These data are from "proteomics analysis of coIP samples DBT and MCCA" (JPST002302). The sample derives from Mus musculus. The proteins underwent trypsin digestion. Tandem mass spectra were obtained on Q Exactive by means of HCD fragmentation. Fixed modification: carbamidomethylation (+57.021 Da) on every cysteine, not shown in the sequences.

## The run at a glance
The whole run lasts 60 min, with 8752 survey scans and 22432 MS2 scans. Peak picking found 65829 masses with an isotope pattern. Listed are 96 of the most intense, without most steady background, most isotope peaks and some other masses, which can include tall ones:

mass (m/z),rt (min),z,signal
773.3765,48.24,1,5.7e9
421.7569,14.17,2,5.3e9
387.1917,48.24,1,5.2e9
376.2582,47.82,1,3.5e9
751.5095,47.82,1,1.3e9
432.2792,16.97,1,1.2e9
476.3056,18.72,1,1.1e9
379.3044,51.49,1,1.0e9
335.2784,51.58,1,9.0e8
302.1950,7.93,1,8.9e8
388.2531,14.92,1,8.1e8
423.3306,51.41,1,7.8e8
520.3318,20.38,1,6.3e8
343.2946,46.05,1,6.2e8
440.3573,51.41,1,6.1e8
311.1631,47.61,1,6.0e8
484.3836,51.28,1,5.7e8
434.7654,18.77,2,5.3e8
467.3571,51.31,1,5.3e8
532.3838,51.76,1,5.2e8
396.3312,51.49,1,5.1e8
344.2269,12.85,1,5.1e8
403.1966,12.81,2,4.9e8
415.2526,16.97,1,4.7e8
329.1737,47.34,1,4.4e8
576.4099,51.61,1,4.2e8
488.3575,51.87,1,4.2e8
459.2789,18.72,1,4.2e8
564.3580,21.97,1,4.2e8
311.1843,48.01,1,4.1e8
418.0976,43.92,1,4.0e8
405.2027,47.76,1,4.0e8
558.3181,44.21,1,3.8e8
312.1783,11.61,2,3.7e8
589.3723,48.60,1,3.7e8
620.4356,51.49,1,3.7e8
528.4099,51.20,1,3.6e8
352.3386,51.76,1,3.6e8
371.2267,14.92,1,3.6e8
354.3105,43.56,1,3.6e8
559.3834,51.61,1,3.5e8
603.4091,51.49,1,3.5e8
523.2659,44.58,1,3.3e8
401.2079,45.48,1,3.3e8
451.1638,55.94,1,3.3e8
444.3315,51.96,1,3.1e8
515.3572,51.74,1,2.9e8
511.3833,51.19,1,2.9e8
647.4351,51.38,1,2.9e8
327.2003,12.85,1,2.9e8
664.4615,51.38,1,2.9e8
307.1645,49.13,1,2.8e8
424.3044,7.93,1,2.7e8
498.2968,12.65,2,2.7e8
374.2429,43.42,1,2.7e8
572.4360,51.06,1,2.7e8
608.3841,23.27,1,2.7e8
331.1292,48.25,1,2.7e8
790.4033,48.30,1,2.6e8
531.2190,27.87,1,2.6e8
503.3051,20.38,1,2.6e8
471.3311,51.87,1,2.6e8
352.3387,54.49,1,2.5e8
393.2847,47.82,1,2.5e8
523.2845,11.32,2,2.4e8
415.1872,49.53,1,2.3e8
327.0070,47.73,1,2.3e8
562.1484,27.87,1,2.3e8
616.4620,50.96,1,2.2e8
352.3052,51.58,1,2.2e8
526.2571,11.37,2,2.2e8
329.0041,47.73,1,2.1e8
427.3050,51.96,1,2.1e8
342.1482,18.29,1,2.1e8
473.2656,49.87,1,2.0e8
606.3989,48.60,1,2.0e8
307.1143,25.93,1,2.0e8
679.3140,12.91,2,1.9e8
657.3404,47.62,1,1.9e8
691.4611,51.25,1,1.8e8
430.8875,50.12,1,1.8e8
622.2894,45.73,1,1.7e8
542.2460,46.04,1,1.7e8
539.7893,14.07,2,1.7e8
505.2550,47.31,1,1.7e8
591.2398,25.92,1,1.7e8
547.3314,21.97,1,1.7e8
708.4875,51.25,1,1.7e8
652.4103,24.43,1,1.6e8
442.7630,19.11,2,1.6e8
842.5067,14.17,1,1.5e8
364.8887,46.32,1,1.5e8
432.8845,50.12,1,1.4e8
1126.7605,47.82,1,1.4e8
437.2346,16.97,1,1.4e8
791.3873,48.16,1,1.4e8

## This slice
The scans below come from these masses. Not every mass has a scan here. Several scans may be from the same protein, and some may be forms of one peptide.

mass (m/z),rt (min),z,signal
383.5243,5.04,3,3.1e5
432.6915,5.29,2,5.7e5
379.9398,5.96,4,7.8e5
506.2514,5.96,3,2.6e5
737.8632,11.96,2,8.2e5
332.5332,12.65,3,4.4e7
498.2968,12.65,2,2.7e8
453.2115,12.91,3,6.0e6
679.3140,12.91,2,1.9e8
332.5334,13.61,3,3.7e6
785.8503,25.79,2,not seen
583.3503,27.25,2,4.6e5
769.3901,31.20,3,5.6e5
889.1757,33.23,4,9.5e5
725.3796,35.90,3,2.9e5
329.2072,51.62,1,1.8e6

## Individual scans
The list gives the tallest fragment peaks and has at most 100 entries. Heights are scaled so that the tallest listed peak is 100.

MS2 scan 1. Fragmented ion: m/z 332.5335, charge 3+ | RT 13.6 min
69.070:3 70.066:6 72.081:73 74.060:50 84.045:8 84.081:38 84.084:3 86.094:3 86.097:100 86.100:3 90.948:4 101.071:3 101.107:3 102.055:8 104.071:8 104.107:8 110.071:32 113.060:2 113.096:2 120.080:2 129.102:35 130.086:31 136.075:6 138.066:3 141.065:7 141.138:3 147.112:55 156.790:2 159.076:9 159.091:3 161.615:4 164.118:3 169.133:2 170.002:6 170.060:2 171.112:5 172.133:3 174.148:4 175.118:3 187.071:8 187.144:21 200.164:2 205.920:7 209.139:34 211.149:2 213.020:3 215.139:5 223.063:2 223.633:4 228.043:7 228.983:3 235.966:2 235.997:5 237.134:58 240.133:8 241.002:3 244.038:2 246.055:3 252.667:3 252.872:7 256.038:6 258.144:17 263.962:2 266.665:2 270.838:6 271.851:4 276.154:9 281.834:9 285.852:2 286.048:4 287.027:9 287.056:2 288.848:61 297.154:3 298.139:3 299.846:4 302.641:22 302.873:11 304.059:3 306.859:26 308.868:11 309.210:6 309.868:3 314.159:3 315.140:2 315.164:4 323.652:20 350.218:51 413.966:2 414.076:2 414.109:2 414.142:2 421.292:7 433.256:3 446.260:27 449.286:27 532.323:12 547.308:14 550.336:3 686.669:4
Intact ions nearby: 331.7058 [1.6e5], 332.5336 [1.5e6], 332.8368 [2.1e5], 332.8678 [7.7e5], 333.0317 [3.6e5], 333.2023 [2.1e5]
Ranked matches: {"HVLVTLGEK": "99%"}
Protein: Myosin light polypeptide 6 (Myl6, Q60605)
Peaks accounted for: immonium V at 72.081; y1++ at 74.060; immonium E-H2O at 84.045; immonium K-NH3 at 84.081; immonium L/I at 86.097; immonium K at 101.107; immonium E at 102.055; immonium H at 110.071; y1-H2O at 129.102; y1-NH3 at 130.086; y1 at 147.112; int(GE-CO) at 159.076; int(LG) at 171.112; int(GE) at 187.071; int(TL-CO) at 187.144; a2 at 209.139; int(TL) at 215.139; y4++ at 223.633; b2 at 237.134; y2-H2O at 258.144; b5-H2O++ at 266.665; y2 at 276.154; y3-H2O at 315.164; b3 at 350.218; a4 at 421.292; y4 at 446.260; b4 at 449.286; b5-H2O at 532.323; y5 at 547.308; b5 at 550.336

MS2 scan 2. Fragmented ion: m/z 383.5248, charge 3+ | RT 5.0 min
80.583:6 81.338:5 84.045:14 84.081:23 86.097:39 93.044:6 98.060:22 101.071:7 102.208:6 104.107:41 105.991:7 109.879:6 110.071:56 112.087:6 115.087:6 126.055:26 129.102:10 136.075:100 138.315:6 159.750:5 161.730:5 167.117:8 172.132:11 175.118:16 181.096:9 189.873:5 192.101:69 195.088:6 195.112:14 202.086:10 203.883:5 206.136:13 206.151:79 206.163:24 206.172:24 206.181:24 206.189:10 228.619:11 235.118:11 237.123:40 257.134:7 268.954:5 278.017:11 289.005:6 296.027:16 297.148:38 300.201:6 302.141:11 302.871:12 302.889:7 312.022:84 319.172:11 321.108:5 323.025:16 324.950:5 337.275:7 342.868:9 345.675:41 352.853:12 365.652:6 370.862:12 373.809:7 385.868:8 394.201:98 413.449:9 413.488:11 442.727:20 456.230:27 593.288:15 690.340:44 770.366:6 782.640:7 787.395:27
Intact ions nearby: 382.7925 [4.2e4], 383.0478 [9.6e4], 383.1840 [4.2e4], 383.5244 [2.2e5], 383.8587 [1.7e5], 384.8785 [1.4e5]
Ranked matches: {"YTPPPHHSGR": "99%"}
Protein: NADH dehydrogenase [ubiquinone] iron-sulfur protein 5 (Ndufs5, Q99LY9)
Peaks accounted for: immonium H at 110.071; immonium R-NH3 at 112.087; immonium Y at 136.075; int(PP-CO) at 167.117; y1 at 175.118; int(PP) at 195.112; y4++ at 228.619; int(PH) at 235.118; a2 at 237.123; y5++ at 297.148; y3 at 319.172; y6++ at 345.675; y7++ at 394.201; y8++ at 442.727; y4 at 456.230; y5 at 593.288; y6 at 690.340; y7-NH3 at 770.366; y7 at 787.395

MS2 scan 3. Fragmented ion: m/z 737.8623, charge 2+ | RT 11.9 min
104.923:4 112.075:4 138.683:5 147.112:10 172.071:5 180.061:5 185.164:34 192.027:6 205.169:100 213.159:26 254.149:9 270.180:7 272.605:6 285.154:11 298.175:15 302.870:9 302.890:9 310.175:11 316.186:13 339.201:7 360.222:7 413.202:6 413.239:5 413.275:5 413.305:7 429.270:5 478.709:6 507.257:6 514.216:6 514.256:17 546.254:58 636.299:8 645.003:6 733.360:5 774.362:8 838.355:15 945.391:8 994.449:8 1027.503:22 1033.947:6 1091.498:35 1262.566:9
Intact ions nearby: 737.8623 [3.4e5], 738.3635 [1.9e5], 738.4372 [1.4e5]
Ranked matches: {"VLGNPK[+27.9949]SDEM[+15.9949]NVK": "90%"}
Protein: Myosin light polypeptide 6 (Myl6, Q60605)
Peaks accounted for: y1 at 147.112; int(GN) at 172.071; a2 at 185.164; b2 at 213.159; int(PK[+27.9949]) at 254.149; b3 at 270.180; int(LGN) at 285.154; y3 at 360.222; y4 at 507.257; y9-CH4SO++ at 514.256; y9++ at 546.254; y5 at 636.299; y7-CH4SO at 774.362; y7 at 838.355; y8 at 994.449; y9-CH4SO at 1027.503; y9 at 1091.498; y11 at 1262.566

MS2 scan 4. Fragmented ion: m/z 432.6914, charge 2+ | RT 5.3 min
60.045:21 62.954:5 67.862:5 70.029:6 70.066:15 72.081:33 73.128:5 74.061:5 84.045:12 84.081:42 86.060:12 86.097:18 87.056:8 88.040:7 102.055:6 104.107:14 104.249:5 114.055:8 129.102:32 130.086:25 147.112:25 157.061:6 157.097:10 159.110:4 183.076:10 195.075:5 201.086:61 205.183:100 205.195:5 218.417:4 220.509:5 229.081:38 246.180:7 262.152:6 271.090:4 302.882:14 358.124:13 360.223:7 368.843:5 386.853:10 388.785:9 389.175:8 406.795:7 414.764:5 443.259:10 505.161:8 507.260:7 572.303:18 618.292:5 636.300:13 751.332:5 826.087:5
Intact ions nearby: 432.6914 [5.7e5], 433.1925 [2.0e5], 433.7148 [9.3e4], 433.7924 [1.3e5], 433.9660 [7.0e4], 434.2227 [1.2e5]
Relative to scan 3, this peptide measures about 610.34 Da lighter. Shared peaks include scan 3's y1, y3, y4 and y5.
Ranked matches: {"[+26.0157]-SDEM[+15.9949]NVK": "85%"}
Protein: Myosin light polypeptide 6 (Myl6, Q60605)
Peaks accounted for: immonium S at 60.045; immonium V at 72.081; immonium E-H2O at 84.045; immonium K-NH3 at 84.081; a1 at 86.060; immonium N at 87.056; immonium D at 88.040; immonium E at 102.055; b1 at 114.055; y1-H2O at 129.102; y1-NH3 at 130.086; y1 at 147.112; a2 at 201.086; b2 at 229.081; y2 at 246.180; b3 at 358.124; y3 at 360.223; y4-CH4SO at 443.259; b4 at 505.161; y4 at 507.260; y5-CH4SO at 572.303; y5-H2O at 618.292; y5 at 636.300; y6 at 751.332

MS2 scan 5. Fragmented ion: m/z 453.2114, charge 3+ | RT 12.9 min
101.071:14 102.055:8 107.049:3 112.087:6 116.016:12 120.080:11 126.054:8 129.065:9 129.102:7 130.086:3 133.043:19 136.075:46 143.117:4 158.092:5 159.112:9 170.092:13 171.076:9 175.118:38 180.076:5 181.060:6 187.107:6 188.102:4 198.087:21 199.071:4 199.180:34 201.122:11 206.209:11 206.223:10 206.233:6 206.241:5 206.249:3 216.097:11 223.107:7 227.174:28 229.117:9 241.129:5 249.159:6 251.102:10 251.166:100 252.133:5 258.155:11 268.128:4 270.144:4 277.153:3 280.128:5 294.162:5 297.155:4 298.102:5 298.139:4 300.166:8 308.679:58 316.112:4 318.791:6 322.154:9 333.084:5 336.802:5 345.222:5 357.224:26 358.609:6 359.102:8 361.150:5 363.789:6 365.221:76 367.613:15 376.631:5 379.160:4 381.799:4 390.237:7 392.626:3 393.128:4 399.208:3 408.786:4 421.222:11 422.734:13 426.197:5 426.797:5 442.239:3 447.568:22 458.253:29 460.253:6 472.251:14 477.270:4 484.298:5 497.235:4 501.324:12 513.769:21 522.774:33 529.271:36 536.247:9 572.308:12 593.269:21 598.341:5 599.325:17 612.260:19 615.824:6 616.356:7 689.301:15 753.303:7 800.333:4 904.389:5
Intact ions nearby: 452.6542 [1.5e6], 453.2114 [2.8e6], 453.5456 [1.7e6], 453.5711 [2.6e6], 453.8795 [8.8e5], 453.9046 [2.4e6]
Ranked matches: {"ILYSQCGDVM[+15.9949]R": "99%"}
Protein: Myosin light polypeptide 6 (Myl6, Q60605)
Peaks accounted for: immonium Q at 101.071; immonium R-NH3 at 112.087; immonium C(cam) at 133.043; immonium Y at 136.075; y1-NH3 at 158.092; y1 at 175.118; a2 at 199.180; b2 at 227.174; y2-CH4SO at 258.155; y2 at 322.154; y3-CH4SO at 357.224; b3 at 390.237; y3 at 421.222; y4-CH4SO at 472.251; b4 at 477.270; y5-CH4SO at 529.271; y4 at 536.247; y5 at 593.269; y6-CH4SO at 689.301; y6 at 753.303; y8-CH4SO at 904.389

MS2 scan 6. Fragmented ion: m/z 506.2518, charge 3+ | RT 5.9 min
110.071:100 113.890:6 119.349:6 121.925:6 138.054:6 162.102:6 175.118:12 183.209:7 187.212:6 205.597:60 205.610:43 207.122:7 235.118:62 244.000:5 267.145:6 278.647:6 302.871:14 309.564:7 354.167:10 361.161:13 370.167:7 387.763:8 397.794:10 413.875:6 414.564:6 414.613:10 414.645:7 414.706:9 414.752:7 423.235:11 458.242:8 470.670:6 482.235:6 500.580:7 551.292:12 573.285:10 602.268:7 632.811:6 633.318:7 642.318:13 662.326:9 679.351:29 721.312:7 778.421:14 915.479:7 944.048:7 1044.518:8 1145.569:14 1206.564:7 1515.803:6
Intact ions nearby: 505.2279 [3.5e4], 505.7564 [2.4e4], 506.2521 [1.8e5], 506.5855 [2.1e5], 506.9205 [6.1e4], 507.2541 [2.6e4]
Ranked matches: {"HPHTEHVQQTFR": "99%"}
Protein: Heat shock protein beta-7 (Hspb7, P35385)
Peaks accounted for: immonium H at 110.071; y1 at 175.118; a2 at 207.122; b2 at 235.118; y4-H2O++ at 267.145; b3-H2O at 354.167; b6-H2O++ at 361.161; b6++ at 370.167; y3 at 423.235; y7++ at 458.242; p-NH3+++ at 500.580; y4 at 551.292; y9++ at 573.285; b5 at 602.268; y10-H2O++ at 632.811; y10-H2O++ M+1 at 633.318; y5-NH3 at 662.326; y5 at 679.351; b6-H2O at 721.312; y6 at 778.421; y7 at 915.479; y8 at 1044.518; y9 at 1145.569

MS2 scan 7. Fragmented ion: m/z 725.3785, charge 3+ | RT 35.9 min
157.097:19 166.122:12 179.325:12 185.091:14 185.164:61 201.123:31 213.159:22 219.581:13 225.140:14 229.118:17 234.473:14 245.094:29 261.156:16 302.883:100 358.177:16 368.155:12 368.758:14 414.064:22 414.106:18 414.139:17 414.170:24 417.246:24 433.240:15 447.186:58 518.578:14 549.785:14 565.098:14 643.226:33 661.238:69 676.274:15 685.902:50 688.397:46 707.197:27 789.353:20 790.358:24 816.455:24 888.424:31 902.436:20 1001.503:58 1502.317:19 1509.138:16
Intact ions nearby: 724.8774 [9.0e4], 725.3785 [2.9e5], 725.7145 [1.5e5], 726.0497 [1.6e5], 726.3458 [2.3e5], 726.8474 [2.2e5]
Ranked matches: {"VLDFEHFLPM[+15.9949]LQTVAK[+27.9949]NK": "35%"}
Protein: Myosin light polypeptide 6 (Myl6, Q60605), if the peptide is right
Peaks accounted for: a2 at 185.164; b2 at 213.159; y2 at 261.156; int(LPM[+15.9949]) at 358.177; y3 at 417.246; b9++ at 549.785; y6 at 688.397; y7 at 816.455; b7 at 888.424; b8 at 1001.503

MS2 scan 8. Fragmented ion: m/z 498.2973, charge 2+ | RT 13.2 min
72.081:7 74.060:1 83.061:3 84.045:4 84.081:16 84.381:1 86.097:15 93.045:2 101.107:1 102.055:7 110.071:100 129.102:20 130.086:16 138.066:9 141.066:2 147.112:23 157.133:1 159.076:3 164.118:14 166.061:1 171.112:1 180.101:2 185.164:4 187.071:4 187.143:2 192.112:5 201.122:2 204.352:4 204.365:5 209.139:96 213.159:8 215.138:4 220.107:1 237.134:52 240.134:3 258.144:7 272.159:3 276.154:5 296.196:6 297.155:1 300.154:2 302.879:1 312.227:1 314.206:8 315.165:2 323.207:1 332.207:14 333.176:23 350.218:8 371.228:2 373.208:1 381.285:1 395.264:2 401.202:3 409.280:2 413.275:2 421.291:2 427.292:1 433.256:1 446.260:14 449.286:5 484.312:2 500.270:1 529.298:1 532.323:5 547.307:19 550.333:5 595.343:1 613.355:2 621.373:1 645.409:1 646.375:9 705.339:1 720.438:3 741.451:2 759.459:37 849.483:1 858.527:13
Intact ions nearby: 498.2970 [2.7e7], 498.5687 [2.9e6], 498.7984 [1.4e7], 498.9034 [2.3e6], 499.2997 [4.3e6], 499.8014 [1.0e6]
Same neutral mass as scan 1, at another charge and at about the same time. Recurring here: scan 1's b2, b3, b4, b5, y1, y2, y4 and y5.
Ranked matches: {"HVLVTLGEK": "99%"}
Protein: Myosin light polypeptide 6 (Myl6, Q60605)
Peaks accounted for: immonium V at 72.081; immonium T at 74.060; immonium E-H2O at 84.045; immonium K-NH3 at 84.081; immonium L/I at 86.097; immonium K at 101.107; immonium E at 102.055; immonium H at 110.071; y1-H2O at 129.102; y1-NH3 at 130.086; y1 at 147.112; int(GE-CO) at 159.076; int(LG) at 171.112; int(VL-CO) at 185.164; int(GE) at 187.071; int(TL-CO) at 187.143; int(VT) at 201.122; a2 at 209.139; int(VL) at 213.159; int(TL) at 215.138; b2 at 237.134; y2-H2O at 258.144; int(TLG) at 272.159; y2 at 276.154; int(LVT-H2O) at 296.196; int(LGE) at 300.154; int(VLV) at 312.227; int(LVT) at 314.206; y3-H2O at 315.165; b6-H2O++ at 323.207; y3 at 333.176; b3 at 350.218; y7-H2O++ at 371.228; int(TLGE) at 401.202; int(VLVT) at 413.275; a4 at 421.291; int(LVTL) at 427.292; y4 at 446.260; b4 at 449.286; y5-H2O at 529.298; b5-H2O at 532.323; y5 at 547.307; b5 at 550.333; b6-H2O at 645.409; y6 at 646.375; b7 at 720.438; y7-H2O at 741.451; y7 at 759.459; b8 at 849.483; y8 at 858.527

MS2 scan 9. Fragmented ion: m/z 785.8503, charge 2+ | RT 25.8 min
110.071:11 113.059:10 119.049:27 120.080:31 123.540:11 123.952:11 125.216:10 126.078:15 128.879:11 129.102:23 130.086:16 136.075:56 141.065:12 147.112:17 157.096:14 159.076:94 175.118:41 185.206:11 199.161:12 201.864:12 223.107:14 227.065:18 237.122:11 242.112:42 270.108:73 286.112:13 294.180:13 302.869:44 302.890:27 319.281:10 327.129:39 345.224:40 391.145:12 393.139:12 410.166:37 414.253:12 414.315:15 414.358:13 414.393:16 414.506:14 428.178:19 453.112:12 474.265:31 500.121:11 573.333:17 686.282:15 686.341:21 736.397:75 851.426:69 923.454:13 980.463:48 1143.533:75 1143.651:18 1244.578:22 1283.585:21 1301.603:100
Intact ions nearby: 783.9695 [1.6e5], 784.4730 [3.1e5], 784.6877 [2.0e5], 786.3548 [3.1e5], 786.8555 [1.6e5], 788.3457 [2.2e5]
Ranked matches: {"[+26.0157]-DQGTYEDYVEGLR": "85%"}
Protein: Myosin light polypeptide 6 (Myl6, Q60605)
Peaks accounted for: immonium Y at 136.075; int(GT-H2O) at 141.065; int(GT) at 159.076; y1 at 175.118; a2 at 242.112; b2 at 270.108; b3 at 327.129; y3 at 345.224; b4-H2O at 410.166; b4 at 428.178; y4 at 474.265; y5 at 573.333; y6 at 736.397; y7 at 851.426; y8 at 980.463; y9 at 1143.533; y10 at 1244.578; y11-H2O at 1283.585; y11 at 1301.603

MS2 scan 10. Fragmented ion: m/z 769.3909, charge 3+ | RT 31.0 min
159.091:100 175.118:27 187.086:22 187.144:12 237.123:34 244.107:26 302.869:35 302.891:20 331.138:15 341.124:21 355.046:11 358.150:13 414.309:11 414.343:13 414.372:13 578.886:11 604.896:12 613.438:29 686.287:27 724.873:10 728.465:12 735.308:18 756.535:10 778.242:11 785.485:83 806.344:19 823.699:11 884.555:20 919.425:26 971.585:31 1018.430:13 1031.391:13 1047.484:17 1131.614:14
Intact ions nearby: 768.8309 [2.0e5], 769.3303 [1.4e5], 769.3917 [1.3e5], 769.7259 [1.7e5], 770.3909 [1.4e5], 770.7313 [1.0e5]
Ranked matches: {"TYFAHDALQQCSVGDIVLLR": "99%"}
Protein: Small ribosomal subunit protein uS17m (Mrps17, Q9CQE3)
Peaks accounted for: y1 at 175.118; a2 at 237.123; y5 at 613.438; y6 at 728.465; b6 at 735.308; y7 at 785.485; b7 at 806.344; y8 at 884.555; b8 at 919.425; y9 at 971.585; b9 at 1047.484; y10 at 1131.614

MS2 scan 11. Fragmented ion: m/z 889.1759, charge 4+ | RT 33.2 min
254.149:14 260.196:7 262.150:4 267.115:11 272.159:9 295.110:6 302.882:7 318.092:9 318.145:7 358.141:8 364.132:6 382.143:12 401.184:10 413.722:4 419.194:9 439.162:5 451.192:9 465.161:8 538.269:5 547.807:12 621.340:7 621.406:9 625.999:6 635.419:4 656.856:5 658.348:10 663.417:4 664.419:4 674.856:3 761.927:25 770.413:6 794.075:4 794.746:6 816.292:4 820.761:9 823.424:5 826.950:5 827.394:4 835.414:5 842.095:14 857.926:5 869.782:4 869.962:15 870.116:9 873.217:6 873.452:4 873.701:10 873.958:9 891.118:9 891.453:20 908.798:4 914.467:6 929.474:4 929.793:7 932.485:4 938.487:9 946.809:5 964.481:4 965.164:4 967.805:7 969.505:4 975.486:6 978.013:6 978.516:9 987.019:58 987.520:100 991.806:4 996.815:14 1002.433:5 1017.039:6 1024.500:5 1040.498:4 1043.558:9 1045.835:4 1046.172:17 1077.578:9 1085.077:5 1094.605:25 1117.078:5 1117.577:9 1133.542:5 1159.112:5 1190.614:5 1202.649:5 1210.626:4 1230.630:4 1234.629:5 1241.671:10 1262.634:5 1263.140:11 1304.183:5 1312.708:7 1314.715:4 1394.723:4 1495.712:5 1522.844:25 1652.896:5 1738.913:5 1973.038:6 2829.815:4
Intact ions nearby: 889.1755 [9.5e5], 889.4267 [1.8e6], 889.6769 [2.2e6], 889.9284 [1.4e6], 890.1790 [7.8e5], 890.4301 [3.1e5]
Ranked matches: {"ALSM[+15.9949]FSDDFGSFM[+15.9949]LPHSEPLAFPARPGGQGNIK": "99%"}
Protein: Heat shock protein beta-7 (Hspb7, P35385)
Peaks accounted for: b3-H2O at 254.149; y2 at 260.196; int(M[+15.9949]F-CO) at 267.115; b3 at 272.159; int(M[+15.9949]F) at 295.110; int(SDD) at 318.092; int(SM[+15.9949]F-H2O) at 364.132; int(SM[+15.9949]F) at 382.143; b4-H2O at 401.184; b4 at 419.194; int(GSFM[+15.9949]) at 439.162; int(PHSE) at 451.192; int(FSDD) at 465.161; y11++ at 547.807; y12++ at 621.340; y18+++ at 625.999; y13++ at 656.856; y19+++ at 658.348; y15++ at 761.927; y8 at 770.413; y22+++ at 794.075; y24+++ at 842.095; y17++ at 869.962; y25+++ at 891.118; y25+++ M+1 at 891.453; y18++ at 938.487; y27+++ at 967.805; y19-H2O++ at 978.013; y19-H2O++ M+1 at 978.516; y19++ at 987.019; y19++ M+1 at 987.520; y28+++ at 996.815; y20++ at 1043.558; y29+++ at 1045.835; y11-NH3 at 1077.578; y21-CH4SO++ at 1085.077; y11 at 1094.605; y21++ at 1117.078; y21++ M+1 at 1117.577; y22++ at 1190.614; y12 at 1241.671; y24++ at 1262.634; y24++ M+1 at 1263.140; y13 at 1312.708; y15 at 1522.844; y17 at 1738.913; y19 at 1973.038

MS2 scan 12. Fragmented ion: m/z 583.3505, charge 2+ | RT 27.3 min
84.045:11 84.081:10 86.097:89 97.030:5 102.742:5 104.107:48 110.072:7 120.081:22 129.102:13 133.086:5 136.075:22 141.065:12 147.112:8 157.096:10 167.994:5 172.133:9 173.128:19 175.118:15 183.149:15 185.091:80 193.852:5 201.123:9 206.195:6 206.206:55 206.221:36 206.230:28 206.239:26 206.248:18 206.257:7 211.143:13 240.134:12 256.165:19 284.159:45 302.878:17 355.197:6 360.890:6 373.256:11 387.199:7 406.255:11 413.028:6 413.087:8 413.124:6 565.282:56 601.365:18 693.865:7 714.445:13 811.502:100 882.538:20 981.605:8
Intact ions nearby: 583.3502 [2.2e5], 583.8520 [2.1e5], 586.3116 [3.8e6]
Ranked matches: {"[+26.0157]-TGVAPIIDVVR": "70%"}
Protein: Large ribosomal subunit protein uL15 (Rpl27a, P14115), if the peptide is right
Peaks accounted for: immonium L/I at 86.097; a2 at 157.096; y1 at 175.118; int(PI-CO) at 183.149; b2 at 185.091; int(PI) at 211.143; a3 at 256.165; b3 at 284.159; b4 at 355.197; y3 at 373.256; y7++ at 406.255; y5 at 601.365; y6 at 714.445; y7 at 811.502; y8 at 882.538; y9 at 981.605

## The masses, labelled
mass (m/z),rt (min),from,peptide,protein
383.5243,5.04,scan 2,YTPPPHHSGR,Ndufs5
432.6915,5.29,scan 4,[+26.0157]-SDEM[+15.9949]NVK,Myl6
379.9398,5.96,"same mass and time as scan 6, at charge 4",HPHTEHVQQTFR,Hspb7
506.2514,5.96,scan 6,HPHTEHVQQTFR,Hspb7
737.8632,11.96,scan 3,VLGNPK[+27.9949]SDEM[+15.9949]NVK,Myl6
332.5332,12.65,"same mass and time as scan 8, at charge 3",HVLVTLGEK,Myl6
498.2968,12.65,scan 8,HVLVTLGEK,Myl6
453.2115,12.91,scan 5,ILYSQCGDVM[+15.9949]R,Myl6
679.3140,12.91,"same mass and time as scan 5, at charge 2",ILYSQCGDVM[+15.9949]R,Myl6
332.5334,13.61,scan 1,HVLVTLGEK,Myl6
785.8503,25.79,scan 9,[+26.0157]-DQGTYEDYVEGLR,Myl6
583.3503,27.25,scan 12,[+26.0157]-TGVAPIIDVVR (uncertain),"Rpl27a, if the peptide is right"
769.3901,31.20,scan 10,TYFAHDALQQCSVGDIVLLR,Mrps17
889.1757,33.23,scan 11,ALSM[+15.9949]FSDDFGSFM[+15.9949]LPHSEPLAFPARPGGQGNIK,Hspb7
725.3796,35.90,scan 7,VLDFEHFLPM[+15.9949]LQTVAK[+27.9949]NK (only a guess),"Myl6, if the peptide is right"
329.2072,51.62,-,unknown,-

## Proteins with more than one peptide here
- Scans 1, 3, 4, 5, 8 and 9: 5 peptides of Myosin light polypeptide 6 (Myl6, Q60605). These scans cover residues 27-37, 51-63, 82-94 and 111-119 of its 151 residues. Scan 7 may belong here too.
- Scans 6 and 11: 2 peptides of Heat shock protein beta-7 (Hspb7, P35385). These scans cover residues 43-75 and 153-164 of its 169 residues.